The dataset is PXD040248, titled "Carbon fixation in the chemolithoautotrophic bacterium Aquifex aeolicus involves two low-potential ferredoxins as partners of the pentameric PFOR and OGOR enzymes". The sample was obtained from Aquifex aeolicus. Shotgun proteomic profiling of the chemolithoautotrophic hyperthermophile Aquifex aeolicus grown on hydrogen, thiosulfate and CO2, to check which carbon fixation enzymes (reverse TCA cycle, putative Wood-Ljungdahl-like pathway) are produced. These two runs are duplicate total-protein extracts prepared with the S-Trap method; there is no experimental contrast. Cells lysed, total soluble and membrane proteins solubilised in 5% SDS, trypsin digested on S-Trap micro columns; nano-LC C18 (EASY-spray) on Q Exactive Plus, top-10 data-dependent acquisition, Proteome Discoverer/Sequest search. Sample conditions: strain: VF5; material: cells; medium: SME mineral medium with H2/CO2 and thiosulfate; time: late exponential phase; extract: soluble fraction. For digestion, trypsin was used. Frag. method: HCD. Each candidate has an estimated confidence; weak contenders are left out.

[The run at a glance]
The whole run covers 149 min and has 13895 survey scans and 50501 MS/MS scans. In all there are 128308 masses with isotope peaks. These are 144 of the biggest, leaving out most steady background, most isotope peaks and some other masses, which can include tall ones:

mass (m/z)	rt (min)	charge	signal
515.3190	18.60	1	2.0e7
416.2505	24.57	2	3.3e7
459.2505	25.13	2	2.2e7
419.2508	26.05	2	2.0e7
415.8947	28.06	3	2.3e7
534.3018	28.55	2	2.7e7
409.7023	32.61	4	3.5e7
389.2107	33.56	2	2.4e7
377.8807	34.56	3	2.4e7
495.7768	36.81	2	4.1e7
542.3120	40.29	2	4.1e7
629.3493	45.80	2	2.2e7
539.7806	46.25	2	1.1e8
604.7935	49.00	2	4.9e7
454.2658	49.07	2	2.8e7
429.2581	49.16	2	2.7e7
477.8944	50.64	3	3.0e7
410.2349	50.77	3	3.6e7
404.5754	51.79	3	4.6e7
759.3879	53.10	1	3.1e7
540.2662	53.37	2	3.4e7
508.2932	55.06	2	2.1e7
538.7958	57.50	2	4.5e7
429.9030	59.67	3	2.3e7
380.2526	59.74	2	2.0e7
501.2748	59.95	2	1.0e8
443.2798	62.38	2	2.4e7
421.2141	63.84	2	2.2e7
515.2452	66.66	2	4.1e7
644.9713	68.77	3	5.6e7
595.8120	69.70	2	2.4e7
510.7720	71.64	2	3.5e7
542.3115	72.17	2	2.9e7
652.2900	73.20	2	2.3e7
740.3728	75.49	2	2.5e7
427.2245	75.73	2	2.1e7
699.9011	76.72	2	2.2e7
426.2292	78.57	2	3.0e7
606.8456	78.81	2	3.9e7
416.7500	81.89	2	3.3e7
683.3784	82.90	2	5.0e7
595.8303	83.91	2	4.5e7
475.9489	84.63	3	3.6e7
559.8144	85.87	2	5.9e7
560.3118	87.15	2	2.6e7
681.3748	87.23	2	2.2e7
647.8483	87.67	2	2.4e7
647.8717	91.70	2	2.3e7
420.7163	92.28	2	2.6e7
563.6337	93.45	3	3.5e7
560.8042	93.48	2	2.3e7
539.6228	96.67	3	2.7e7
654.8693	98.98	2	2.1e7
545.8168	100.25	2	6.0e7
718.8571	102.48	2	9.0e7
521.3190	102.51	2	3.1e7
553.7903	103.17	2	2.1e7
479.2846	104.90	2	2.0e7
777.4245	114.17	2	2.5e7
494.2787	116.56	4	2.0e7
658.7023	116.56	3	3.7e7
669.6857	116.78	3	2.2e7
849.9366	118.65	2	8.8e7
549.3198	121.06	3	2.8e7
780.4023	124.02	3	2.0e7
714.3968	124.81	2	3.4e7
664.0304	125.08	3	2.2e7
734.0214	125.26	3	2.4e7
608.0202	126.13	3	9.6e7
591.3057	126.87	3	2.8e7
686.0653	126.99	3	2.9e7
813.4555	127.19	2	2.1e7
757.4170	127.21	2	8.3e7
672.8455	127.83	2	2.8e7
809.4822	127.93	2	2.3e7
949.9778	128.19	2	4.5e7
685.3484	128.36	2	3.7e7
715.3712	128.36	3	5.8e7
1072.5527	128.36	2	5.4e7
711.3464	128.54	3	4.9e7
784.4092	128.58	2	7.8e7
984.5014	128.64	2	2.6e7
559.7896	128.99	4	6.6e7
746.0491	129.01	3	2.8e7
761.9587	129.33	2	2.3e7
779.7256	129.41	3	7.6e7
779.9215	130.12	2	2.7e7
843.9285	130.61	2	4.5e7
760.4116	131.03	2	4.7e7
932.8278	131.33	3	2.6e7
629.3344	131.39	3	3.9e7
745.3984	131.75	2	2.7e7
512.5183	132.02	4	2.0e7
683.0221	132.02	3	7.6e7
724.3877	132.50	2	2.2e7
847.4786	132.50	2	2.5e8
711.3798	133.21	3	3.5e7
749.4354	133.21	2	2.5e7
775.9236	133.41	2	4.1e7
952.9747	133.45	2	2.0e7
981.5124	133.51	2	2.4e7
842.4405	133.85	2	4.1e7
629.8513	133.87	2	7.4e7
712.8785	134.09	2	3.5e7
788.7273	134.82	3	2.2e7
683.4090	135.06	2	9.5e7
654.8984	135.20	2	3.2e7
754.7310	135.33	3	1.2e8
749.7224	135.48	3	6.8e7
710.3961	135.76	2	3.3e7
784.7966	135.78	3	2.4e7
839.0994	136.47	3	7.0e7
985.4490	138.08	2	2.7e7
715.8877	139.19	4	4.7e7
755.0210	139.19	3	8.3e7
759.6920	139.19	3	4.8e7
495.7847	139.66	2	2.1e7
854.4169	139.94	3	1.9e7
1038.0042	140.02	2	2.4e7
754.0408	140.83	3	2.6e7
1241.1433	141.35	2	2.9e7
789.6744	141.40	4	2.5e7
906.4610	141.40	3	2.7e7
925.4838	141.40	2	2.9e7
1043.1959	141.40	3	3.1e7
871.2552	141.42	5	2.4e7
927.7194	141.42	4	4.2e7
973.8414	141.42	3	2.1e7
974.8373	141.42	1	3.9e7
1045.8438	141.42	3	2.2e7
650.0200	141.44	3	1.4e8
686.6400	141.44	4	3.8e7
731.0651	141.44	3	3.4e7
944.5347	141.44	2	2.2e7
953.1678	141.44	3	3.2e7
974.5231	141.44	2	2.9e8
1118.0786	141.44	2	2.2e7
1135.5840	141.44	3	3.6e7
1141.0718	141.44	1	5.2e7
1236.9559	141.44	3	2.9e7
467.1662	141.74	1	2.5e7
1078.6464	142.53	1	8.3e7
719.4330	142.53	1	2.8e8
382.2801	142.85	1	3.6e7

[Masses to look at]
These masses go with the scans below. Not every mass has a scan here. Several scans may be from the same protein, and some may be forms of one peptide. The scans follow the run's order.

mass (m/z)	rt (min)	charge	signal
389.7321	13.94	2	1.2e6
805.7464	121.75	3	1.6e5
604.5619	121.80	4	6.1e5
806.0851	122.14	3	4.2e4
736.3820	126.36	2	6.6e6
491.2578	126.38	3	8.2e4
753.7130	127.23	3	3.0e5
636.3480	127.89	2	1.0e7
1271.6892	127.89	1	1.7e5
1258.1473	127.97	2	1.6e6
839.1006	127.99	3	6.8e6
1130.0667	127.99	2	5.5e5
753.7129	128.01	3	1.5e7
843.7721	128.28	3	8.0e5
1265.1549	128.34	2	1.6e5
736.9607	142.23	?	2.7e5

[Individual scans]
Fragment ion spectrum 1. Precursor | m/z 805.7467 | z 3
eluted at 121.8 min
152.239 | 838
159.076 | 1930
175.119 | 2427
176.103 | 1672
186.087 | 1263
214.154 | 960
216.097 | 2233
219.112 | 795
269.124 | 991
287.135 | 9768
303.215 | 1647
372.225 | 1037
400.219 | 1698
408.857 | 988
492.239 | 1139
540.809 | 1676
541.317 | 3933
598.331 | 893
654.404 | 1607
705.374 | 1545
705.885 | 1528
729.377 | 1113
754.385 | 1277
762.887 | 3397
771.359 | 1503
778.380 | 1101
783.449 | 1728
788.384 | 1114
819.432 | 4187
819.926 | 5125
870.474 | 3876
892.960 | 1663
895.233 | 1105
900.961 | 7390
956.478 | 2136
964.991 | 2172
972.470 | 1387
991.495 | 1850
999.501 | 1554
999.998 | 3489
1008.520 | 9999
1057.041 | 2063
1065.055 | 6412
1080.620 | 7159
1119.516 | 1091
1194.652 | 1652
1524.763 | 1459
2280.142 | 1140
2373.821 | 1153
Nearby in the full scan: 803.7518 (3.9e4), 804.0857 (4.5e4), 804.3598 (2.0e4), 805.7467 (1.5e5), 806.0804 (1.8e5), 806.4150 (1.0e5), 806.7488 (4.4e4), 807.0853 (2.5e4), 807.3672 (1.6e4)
Peptide: TGQLSQYLDNTNPLSELTHKR (0.99)
Source protein: DNA-directed RNA polymerase subunit beta (rpoB, O67762)
Fragment assignments: b2 at 159.08, y1 at 175.12, int. GQ at 186.09, int. SQ at 216.10, b3-H2O at 269.12, b3 at 287.14, y2 at 303.22, a4 at 372.23, b4 at 400.22, y9++ at 540.81, y4 at 541.32, y5 at 654.40, y12++ at 705.37, y13-NH3++ at 754.39, y13++ at 762.89, b7 at 778.38, y6 at 783.45, y14++ at 819.43, y14++ M+1 at 819.93, y7 at 870.47, y15++ at 900.96, y16-NH3++ at 956.48, y16++ at 964.99, y17-H2O++ at 999.50, y17-NH3++ at 1000.00, y17++ at 1008.52, y18++ at 1065.06, y9 at 1080.62, y10 at 1194.65, y13 at 1524.76

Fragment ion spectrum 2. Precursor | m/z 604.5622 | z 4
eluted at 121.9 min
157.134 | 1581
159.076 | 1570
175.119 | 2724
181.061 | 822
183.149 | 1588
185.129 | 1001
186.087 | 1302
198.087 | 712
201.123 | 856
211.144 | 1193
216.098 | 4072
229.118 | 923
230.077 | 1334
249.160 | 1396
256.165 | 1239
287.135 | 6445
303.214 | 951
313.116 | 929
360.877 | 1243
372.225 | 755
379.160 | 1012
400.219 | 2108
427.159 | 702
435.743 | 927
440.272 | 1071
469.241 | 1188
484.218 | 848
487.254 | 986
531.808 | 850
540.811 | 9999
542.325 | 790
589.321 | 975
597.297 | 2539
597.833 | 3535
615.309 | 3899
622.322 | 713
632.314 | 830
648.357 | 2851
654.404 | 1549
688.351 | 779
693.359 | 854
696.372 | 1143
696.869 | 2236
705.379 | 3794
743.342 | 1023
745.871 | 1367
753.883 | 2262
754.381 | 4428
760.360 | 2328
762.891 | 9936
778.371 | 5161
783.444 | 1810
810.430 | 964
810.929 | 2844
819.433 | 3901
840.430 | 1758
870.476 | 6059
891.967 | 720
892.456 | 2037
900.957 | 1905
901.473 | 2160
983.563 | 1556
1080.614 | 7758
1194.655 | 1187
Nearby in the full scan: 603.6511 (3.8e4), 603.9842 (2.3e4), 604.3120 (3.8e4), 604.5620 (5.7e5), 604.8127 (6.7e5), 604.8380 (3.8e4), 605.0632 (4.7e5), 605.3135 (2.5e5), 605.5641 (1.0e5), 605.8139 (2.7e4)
Same neutral mass as scan 1, at another charge and at about the same time. The peaks in common include that scan's y7, y9, y9++, y10, y12++, y13++, y14++ and y15++.
Peptide: TGQLSQYLDNTNPLSELTHKR (0.99)
Source protein: DNA-directed RNA polymerase subunit beta (rpoB, O67762)
Fragment assignments: b2 at 159.08, y1 at 175.12, int. PL-CO at 183.15, int. GQ at 186.09, int. SQ-H2O at 198.09, int. LS at 201.12, int. PL at 211.14, int. SQ at 216.10, int. LD at 229.12, int. DN at 230.08, b3 at 287.14, y2 at 303.21, y9+++ at 360.88, a4 at 372.23, int. SQY at 379.16, b4 at 400.22, y7++ at 435.74, y3 at 440.27, b5-H2O at 469.24, b5 at 487.25, y9-H2O++ at 531.81, y9++ at 540.81, y10-NH3++ at 589.32, b6-H2O at 597.30, y10++ at 597.83, b6 at 615.31, y11++ at 648.36, y5 at 654.40, y12-H2O++ at 696.37, y12-NH3++ at 696.87, y12++ at 705.38, y13-H2O++ at 753.88, y13-NH3++ at 754.38, b7-H2O at 760.36, y13++ at 762.89, b7 at 778.37, y6 at 783.44, y14-H2O++ at 810.43, y14++ at 819.43, y7 at 870.48, y15-H2O++ at 891.97, y15-NH3++ at 892.46, y15++ at 900.96, y8 at 983.56, y9 at 1080.61, y10 at 1194.66

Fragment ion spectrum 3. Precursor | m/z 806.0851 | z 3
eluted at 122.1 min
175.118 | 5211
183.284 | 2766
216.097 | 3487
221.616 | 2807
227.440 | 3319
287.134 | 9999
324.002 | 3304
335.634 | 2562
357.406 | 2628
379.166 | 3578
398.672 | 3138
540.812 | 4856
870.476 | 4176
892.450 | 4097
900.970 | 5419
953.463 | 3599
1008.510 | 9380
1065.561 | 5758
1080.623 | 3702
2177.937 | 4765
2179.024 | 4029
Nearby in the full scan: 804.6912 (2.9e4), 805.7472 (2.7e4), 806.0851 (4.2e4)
Peptide: TGQLSQYLDNTNPLSELTHKR via the M+1 peak (0.90)
Source protein: DNA-directed RNA polymerase subunit beta (rpoB, O67762)
Fragment assignments: y1 at 175.12, int. SQ at 216.10, b3 at 287.13, y9++ at 540.81, y7 at 870.48, y15-NH3++ at 892.45, y15++ at 900.97, y17++ at 1008.51, y9 at 1080.62

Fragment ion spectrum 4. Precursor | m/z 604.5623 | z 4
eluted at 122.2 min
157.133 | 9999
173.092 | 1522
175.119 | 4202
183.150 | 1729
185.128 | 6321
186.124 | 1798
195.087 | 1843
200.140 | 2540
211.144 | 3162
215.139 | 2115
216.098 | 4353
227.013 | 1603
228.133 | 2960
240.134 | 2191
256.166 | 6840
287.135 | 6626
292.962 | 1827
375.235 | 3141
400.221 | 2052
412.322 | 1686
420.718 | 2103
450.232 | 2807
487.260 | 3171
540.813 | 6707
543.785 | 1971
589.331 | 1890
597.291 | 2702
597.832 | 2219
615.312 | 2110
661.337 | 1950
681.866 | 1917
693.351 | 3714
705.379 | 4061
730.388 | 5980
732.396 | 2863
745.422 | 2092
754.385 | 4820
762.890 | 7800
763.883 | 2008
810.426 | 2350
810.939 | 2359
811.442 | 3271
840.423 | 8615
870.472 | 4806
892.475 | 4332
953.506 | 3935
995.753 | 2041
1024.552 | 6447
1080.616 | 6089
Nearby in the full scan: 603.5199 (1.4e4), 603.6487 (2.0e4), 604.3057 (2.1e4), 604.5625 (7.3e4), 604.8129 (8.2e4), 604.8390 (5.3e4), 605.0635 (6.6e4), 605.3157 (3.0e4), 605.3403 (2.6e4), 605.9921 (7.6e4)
The same precursor as scan 2 and at about the same time. The peaks in common include that scan's b6, y1, y7, y9, y9++, y10++, y12++ and y13++.
Peptide: TGQLSQYLDNTNPLSELTHKR (0.99)
Source protein: DNA-directed RNA polymerase subunit beta (rpoB, O67762)
Fragment assignments: y1 at 175.12, b3 at 287.14, b4 at 400.22, y9++ at 540.81, b6-H2O at 597.29, y10++ at 597.83, b6 at 615.31, y12++ at 705.38, y13-NH3++ at 754.39, y13++ at 762.89, y14-H2O++ at 810.43, y7 at 870.47, y9 at 1080.62

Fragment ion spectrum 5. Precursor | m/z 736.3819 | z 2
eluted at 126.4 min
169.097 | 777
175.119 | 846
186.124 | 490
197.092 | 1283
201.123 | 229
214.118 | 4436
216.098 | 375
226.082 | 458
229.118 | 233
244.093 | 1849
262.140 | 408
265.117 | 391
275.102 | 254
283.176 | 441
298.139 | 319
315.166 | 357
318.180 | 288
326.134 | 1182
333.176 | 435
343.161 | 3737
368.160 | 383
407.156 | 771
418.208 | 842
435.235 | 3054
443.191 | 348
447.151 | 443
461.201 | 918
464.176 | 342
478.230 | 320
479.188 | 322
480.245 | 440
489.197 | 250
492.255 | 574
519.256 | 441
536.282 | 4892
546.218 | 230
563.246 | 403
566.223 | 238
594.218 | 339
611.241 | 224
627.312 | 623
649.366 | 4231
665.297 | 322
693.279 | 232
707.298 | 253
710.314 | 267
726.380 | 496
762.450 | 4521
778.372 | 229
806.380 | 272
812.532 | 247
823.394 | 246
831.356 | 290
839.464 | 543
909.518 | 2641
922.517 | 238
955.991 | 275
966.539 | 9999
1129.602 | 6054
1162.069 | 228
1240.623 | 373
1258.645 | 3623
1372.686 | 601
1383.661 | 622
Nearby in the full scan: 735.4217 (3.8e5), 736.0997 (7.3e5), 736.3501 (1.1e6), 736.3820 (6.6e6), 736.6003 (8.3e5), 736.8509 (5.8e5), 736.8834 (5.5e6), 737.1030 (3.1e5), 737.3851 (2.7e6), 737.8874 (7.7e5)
Peptide: VNEYGFLITPYR (0.99)
Source protein: DNA-directed RNA polymerase subunit beta (rpoB, O67762)
Fragment assignments: y1 at 175.12, a2 at 186.12, b2-NH3 at 197.09, b2 at 214.12, int. NE-CO at 216.10, int. NE-H2O at 226.08, int. NE at 244.09, a3 at 315.17, int. GFL at 318.18, b3-NH3 at 326.13, b3 at 343.16, int. YGF at 368.16, int. NEY at 407.16, y3-NH3 at 418.21, y3 at 435.24, int. NEYG at 464.18, b4-NH3 at 489.20, y4-NH3 at 519.26, y4 at 536.28, b5-NH3 at 546.22, b5 at 563.25, y5 at 649.37, b6 at 710.31, y6 at 762.45, b7 at 823.39, y7 at 909.52, y8 at 966.54, y9 at 1129.60, y10 at 1258.65, y11 at 1372.69

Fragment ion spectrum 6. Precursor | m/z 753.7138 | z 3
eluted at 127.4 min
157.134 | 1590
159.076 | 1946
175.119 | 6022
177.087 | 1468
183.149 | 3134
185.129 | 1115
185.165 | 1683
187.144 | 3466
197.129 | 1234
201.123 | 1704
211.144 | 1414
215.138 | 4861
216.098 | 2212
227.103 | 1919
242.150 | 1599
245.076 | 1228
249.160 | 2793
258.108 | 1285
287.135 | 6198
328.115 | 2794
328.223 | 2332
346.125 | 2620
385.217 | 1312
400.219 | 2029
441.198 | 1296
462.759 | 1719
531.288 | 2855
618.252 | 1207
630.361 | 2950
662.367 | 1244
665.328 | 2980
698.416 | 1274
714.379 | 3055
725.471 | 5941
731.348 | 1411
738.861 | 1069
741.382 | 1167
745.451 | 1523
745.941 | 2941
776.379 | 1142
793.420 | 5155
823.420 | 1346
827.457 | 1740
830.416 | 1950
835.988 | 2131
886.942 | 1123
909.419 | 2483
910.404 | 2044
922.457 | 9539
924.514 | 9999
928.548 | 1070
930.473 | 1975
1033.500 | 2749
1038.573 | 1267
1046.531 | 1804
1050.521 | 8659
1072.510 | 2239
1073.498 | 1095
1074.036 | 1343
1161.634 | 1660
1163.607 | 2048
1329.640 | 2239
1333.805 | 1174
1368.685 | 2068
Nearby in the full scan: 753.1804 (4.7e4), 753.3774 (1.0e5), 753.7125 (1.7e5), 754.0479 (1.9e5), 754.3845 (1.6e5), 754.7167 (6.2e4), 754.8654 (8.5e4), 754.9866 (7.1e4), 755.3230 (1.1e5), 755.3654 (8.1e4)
Relative to scan 1, the neutral mass is about 156.10 Da lighter. Recurring here: that scan's b2, b3 and b4. Shifted by that mass, divided by the ion's charge: that scan's y4 to 385.22 (y3 here), y7 to 714.38 (y6 here), y9 to 924.51 (y8 here), y9++ to 462.76 (y8++ here), y10 to 1038.57 (y9 here).
Peptide: TGQLSQYLDNTNPLSELTHK (0.99)
Source protein: DNA-directed RNA polymerase subunit beta (rpoB, O67762)
Fragment assignments: b2 at 159.08, b3 at 287.14, y3 at 385.22, b4 at 400.22, y8++ at 462.76, y6 at 714.38, y13++ at 741.38, y7 at 827.46, y15++ at 886.94, y8 at 924.51, y16++ at 930.47, y9 at 1038.57, y12 at 1368.69

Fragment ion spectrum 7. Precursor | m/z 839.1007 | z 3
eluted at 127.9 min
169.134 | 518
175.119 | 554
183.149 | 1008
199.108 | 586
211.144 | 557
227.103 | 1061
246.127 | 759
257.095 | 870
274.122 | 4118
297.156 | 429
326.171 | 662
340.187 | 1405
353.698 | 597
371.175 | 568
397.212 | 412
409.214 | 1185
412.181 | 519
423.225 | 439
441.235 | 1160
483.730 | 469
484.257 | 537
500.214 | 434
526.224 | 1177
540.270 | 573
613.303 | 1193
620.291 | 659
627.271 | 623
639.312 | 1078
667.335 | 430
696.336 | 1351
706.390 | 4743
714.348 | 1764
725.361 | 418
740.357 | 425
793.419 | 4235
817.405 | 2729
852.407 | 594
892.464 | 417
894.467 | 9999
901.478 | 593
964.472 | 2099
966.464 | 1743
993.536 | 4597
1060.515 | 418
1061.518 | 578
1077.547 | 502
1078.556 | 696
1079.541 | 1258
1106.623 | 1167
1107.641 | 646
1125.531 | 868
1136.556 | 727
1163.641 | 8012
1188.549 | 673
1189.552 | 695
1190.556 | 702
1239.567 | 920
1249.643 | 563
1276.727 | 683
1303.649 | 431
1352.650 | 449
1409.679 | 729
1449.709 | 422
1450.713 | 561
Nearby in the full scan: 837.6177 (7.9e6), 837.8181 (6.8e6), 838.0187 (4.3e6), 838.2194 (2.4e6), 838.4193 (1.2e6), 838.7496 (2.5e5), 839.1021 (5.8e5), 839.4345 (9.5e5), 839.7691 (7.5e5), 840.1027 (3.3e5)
Peptide: IC[Carbamidomethyl]PIETPEGQNIGLVTSPTVYAR (0.99)
Source protein: DNA-directed RNA polymerase subunit beta (rpoB, O67762)
Fragment assignments: y1 at 175.12, int. PI-CO at 183.15, int. TP at 199.11, int. PI at 211.14, int. PE at 227.10, a2 at 246.13, b2 at 274.12, int. PIE at 340.19, y6++ at 353.70, b3 at 371.18, y7++ at 397.21, y3 at 409.21, int. PEGQ at 412.18, int. PIET at 441.24, b4 at 484.26, int. C[Carbamidomethyl]PIE at 500.21, int. PEGQN at 526.22, b5 at 613.30, int. PEGQNI at 639.31, b6-H2O at 696.34, y6 at 706.39, b6 at 714.35, y7 at 793.42, y17-H2O++ at 892.46, y8 at 894.47, y17++ at 901.48, y9 at 993.54, y10 at 1106.62, b10 at 1125.53, y11 at 1163.64, b11 at 1239.57, y12 at 1276.73, b12 at 1352.65, b13 at 1409.68

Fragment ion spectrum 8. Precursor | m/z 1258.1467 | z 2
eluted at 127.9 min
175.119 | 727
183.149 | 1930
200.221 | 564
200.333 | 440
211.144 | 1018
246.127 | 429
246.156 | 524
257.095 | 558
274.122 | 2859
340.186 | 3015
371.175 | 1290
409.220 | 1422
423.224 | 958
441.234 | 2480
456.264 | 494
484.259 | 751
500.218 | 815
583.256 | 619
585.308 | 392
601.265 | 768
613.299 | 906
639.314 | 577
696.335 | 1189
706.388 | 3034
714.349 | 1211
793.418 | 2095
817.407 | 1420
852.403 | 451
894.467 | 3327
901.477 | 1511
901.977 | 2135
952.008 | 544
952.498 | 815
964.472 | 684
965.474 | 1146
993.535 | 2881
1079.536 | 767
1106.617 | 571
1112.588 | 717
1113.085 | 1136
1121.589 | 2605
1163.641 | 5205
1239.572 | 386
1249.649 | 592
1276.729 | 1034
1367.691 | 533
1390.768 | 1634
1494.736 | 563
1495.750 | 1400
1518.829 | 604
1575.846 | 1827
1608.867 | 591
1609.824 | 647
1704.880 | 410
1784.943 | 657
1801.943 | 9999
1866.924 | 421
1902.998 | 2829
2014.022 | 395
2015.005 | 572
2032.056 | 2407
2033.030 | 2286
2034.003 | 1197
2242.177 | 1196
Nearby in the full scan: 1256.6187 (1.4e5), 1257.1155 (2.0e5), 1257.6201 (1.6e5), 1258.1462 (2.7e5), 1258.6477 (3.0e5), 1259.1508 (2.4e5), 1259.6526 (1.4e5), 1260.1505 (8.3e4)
The same neutral mass as scan 7, in a different charge state and at about the same time. Recurring here: scan 7's y6, y7, y8, y9, y10, y11, y12 and y17++.
Peptide: IC[Carbamidomethyl]PIETPEGQNIGLVTSPTVYAR (0.99)
Source protein: DNA-directed RNA polymerase subunit beta (rpoB, O67762)
Fragment assignments: y1 at 175.12, int. PI-CO at 183.15, int. PI at 211.14, a2 at 246.13, y2 at 246.16, b2 at 274.12, int. PIE at 340.19, b3 at 371.18, y3 at 409.22, int. PIET at 441.23, a4 at 456.26, b4 at 484.26, int. C[Carbamidomethyl]PIE at 500.22, a5 at 585.31, b5 at 613.30, int. PEGQNI at 639.31, b6-H2O at 696.34, y6 at 706.39, b6 at 714.35, y7 at 793.42, y8 at 894.47, y17++ at 901.48, y17++ M+1 at 901.98, y18++ at 952.01, y9 at 993.54, y10 at 1106.62, y21-H2O++ at 1112.59, y21-NH3++ at 1113.09, y21++ at 1121.59, y11 at 1163.64, b11 at 1239.57, y12 at 1276.73, y13 at 1390.77, y14 at 1518.83, y15 at 1575.85, y16 at 1704.88, y17 at 1801.94, y18 at 1903.00, y19-H2O at 2014.02, y19-NH3 at 2015.01, y21 at 2242.18

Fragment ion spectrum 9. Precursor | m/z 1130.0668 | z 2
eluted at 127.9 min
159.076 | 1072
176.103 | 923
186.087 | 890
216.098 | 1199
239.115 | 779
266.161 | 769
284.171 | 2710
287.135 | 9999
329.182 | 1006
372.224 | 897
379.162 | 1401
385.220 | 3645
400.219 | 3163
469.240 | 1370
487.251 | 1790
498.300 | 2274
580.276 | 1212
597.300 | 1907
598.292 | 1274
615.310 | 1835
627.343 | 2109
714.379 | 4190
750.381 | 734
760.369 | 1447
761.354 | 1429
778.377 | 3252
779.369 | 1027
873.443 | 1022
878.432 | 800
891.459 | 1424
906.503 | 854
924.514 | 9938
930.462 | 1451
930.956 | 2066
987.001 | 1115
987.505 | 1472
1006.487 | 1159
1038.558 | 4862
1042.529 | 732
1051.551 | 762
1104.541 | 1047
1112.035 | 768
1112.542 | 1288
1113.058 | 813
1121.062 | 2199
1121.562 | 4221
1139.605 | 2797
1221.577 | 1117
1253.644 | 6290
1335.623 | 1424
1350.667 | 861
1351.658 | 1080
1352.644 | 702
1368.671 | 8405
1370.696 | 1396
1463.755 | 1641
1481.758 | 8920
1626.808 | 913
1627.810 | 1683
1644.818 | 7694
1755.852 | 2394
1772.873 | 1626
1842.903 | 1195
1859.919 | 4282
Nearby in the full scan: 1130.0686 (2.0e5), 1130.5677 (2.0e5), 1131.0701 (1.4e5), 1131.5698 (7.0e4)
Same neutral mass as scan 6, in a different charge state. Recurring here: scan 6's b3, b4, y3, y6, y8, y9, y12 and y16++.
Peptide: TGQLSQYLDNTNPLSELTHK (0.99)
Source protein: DNA-directed RNA polymerase subunit beta (rpoB, O67762)
Fragment assignments: b2 at 159.08, int. GQ at 186.09, int. SQ at 216.10, int. TH at 239.12, y2-H2O at 266.16, y2 at 284.17, b3 at 287.14, int. QLS at 329.18, a4 at 372.22, int. SQY at 379.16, y3 at 385.22, b4 at 400.22, b5-H2O at 469.24, b5 at 487.25, y4 at 498.30, b6-H2O at 597.30, b6-NH3 at 598.29, b6 at 615.31, y5 at 627.34, y6 at 714.38, a7 at 750.38, b7-H2O at 760.37, b7-NH3 at 761.35, b7 at 778.38, b8-H2O at 873.44, y15-NH3++ at 878.43, b8 at 891.46, y8-H2O at 906.50, y8 at 924.51, y16++ at 930.46, y16++ M+1 at 930.96, y17++ at 987.00, y17++ M+1 at 987.51, b9 at 1006.49, y9 at 1038.56, y18-NH3++ at 1042.53, parent-H2O++ at 1121.06, parent-NH3++ at 1121.56, y10 at 1139.61, b11 at 1221.58, y11 at 1253.64, b12 at 1335.62, y12-H2O at 1350.67, y12-NH3 at 1351.66, y12 at 1368.67, y13-H2O at 1463.76, y13 at 1481.76, y14-H2O at 1626.81, y14-NH3 at 1627.81, y14 at 1644.82, y15-NH3 at 1755.85, y15 at 1772.87, y16-NH3 at 1842.90, y16 at 1859.92

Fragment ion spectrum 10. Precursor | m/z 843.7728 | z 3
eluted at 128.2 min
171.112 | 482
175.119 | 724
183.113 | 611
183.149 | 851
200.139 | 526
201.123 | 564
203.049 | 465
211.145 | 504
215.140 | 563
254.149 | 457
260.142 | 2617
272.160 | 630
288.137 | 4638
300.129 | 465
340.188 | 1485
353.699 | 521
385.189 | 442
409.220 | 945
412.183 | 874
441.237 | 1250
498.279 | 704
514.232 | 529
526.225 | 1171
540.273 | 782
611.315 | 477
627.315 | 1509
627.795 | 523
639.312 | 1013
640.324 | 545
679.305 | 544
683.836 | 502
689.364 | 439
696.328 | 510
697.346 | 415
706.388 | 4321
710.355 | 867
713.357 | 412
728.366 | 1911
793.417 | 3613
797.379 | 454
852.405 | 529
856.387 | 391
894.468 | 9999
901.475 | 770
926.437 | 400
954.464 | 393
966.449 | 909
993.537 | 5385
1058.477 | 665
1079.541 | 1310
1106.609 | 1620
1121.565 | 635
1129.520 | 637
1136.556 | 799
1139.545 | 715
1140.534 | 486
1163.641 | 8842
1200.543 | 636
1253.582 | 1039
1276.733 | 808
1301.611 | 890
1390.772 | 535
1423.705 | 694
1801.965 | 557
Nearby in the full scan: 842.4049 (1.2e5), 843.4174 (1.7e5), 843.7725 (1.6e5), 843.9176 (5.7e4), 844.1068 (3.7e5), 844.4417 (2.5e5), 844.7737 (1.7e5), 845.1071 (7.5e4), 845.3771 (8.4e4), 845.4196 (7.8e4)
Relative to scan 7, the neutral mass is about 14.02 Da heavier. The peaks in common include scan 7's y6++, y7, y8, y9, y10, y11, y12 and y17++. Shifted by that mass: scan 7's b2 to 288.14, b3 to 385.19, b4 to 498.28, b5 to 627.32, b6 to 728.37.
Peptide: IC[Propionamide]PIETPEGQNIGLVTSPTVYAR (0.75) or something else (0.25)
Source protein: DNA-directed RNA polymerase subunit beta (rpoB, O67762), if the peptide is right
Fragment assignments: int. IG at 171.11, y1 at 175.12, int. VT-H2O at 183.11, int. PI-CO at 183.15, int. VT at 201.12, int. PI at 211.15, a2 at 260.14, b2 at 288.14, int. GQN at 300.13, int. PIE at 340.19, y6++ at 353.70, b3 at 385.19, y3 at 409.22, int. PEGQ at 412.18, int. PIET at 441.24, b4 at 498.28, int. C[Propionamide]PIE at 514.23, int. PEGQN at 526.23, b5 at 627.32, int. PEGQNI at 639.31, y6-NH3 at 689.36, y6 at 706.39, b6-H2O at 710.36, b6 at 728.37, y7 at 793.42, y8 at 894.47, y17++ at 901.48, b8 at 954.46, y9 at 993.54, y10 at 1106.61, b10 at 1139.55, y11 at 1163.64, b11 at 1253.58, y12 at 1276.73, y13 at 1390.77, b13 at 1423.71, y17 at 1801.97

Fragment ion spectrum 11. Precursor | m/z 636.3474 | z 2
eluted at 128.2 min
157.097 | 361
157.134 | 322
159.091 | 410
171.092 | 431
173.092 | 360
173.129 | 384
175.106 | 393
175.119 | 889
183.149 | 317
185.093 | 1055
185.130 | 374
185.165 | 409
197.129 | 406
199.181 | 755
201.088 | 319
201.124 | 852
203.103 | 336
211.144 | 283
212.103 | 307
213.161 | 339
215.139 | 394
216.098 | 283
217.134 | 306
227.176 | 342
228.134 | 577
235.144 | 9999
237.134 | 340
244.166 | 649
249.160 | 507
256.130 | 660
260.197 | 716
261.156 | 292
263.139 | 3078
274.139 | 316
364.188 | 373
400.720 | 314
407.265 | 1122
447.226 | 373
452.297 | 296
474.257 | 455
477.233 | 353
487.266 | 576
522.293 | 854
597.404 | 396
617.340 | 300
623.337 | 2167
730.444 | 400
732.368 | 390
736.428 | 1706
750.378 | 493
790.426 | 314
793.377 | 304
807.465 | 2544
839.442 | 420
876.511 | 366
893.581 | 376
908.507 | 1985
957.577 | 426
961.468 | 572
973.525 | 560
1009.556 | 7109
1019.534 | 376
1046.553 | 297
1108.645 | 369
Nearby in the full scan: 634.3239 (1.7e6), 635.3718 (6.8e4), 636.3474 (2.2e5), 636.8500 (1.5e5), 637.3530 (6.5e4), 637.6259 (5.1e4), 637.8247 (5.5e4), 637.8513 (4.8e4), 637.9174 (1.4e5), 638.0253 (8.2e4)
Peptide: YVTTAITDFLK (0.99)
Source protein: DNA-directed RNA polymerase subunit beta (rpoB, O67762)
Fragment assignments: int. AI-CO at 157.13, int. TA at 173.09, int. VT-CO at 173.13, int. TT-CO at 175.11, int. TT-H2O at 185.09, int. AI at 185.13, int. IT-H2O at 197.13, int. VT at 201.12, int. TT at 203.10, int. IT at 215.14, a2 at 235.14, int. TTA-H2O at 256.13, y2 at 260.20, b2 at 263.14, int. TTA at 274.14, b3 at 364.19, y3 at 407.27, b4-H2O at 447.23, int. ITDF at 477.23, y4 at 522.29, y5 at 623.34, y6 at 736.43, y7-NH3 at 790.43, y7 at 807.47, y8 at 908.51, y9 at 1009.56

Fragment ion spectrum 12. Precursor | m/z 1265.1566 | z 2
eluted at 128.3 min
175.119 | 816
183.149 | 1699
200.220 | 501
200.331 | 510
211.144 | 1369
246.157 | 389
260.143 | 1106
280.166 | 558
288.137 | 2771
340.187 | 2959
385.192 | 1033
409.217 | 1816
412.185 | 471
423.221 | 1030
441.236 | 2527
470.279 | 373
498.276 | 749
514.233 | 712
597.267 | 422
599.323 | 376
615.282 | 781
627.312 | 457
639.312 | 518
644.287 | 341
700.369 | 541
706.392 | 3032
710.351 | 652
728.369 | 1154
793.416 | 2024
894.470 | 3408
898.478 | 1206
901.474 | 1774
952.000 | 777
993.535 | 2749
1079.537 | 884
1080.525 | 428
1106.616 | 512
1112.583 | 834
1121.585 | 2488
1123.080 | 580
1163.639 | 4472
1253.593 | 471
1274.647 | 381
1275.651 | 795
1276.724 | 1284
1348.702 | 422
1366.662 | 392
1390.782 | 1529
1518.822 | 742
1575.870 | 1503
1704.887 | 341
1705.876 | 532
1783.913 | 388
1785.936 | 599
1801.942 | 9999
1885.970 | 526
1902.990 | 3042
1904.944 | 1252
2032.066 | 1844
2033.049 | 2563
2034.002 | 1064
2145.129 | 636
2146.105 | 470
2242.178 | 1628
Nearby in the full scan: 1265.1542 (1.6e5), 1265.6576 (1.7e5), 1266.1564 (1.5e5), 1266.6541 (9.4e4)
Against scan 7, the neutral mass is about 14.02 Da heavier. The peaks in common include that scan's y6, y7, y8, y9, y10, y11, y12 and y17++. Moved by the same mass: that scan's b2 to 288.14, b3 to 385.19, b4 to 498.28, b5 to 627.31, b6 to 728.37.
Peptide: IC[Propionamide]PIETPEGQNIGLVTSPTVYAR (0.75) or something else (0.25)
Source protein: DNA-directed RNA polymerase subunit beta (rpoB, O67762), if the peptide is right
Fragment assignments: y1 at 175.12, int. PI-CO at 183.15, int. PI at 211.14, y2 at 246.16, a2 at 260.14, b2 at 288.14, int. PIE at 340.19, b3 at 385.19, y3 at 409.22, int. PEGQ at 412.19, int. PIET at 441.24, a4 at 470.28, b4 at 498.28, int. C[Propionamide]PIE at 514.23, a5 at 599.32, b5 at 627.31, int. PEGQNI at 639.31, a6 at 700.37, y6 at 706.39, b6-H2O at 710.35, b6 at 728.37, y7 at 793.42, y8 at 894.47, y17++ at 901.47, y18++ at 952.00, y9 at 993.54, y10 at 1106.62, y21-H2O++ at 1112.58, y21++ at 1121.59, y11 at 1163.64, b11 at 1253.59, y12 at 1276.72, b12 at 1366.66, y13 at 1390.78, y14 at 1518.82, y15 at 1575.87, y16 at 1704.89, y16 M+1 at 1705.88, y17-H2O at 1783.91, y17 at 1801.94, y18-NH3 at 1885.97, y18 at 1902.99, y19 at 2032.07, y20 at 2145.13, y21 at 2242.18

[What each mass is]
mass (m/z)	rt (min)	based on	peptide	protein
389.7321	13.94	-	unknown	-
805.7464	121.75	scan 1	TGQLSQYLDNTNPLSELTHKR	rpoB
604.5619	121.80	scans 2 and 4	TGQLSQYLDNTNPLSELTHKR	rpoB
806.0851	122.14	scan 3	TGQLSQYLDNTNPLSELTHKR via the M+1 peak	rpoB
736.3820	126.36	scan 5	VNEYGFLITPYR	rpoB
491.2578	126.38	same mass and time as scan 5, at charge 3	VNEYGFLITPYR	rpoB
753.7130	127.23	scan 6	TGQLSQYLDNTNPLSELTHK	rpoB
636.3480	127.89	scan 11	YVTTAITDFLK	rpoB
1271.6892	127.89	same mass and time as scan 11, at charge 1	YVTTAITDFLK	rpoB
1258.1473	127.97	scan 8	IC[Carbamidomethyl]PIETPEGQNIGLVTSPTVYAR	rpoB
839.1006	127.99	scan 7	IC[Carbamidomethyl]PIETPEGQNIGLVTSPTVYAR	rpoB
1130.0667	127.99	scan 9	TGQLSQYLDNTNPLSELTHK	rpoB
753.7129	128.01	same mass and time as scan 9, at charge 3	TGQLSQYLDNTNPLSELTHK	rpoB
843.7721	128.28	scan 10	IC[Propionamide]PIETPEGQNIGLVTSPTVYAR (uncertain)	rpoB, if the peptide is right
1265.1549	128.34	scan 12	IC[Propionamide]PIETPEGQNIGLVTSPTVYAR (uncertain)	rpoB, if the peptide is right
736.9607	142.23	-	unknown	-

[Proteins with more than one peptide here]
- Scans 1, 2, 3, 4, 5, 6, 7, 8, 9 and 11: 5 peptides of DNA-directed RNA polymerase subunit beta (rpoB, O67762). These scans cover residues 579-610 and 640-674 of its 1468 residues. Scans 10 and 12 may belong here too.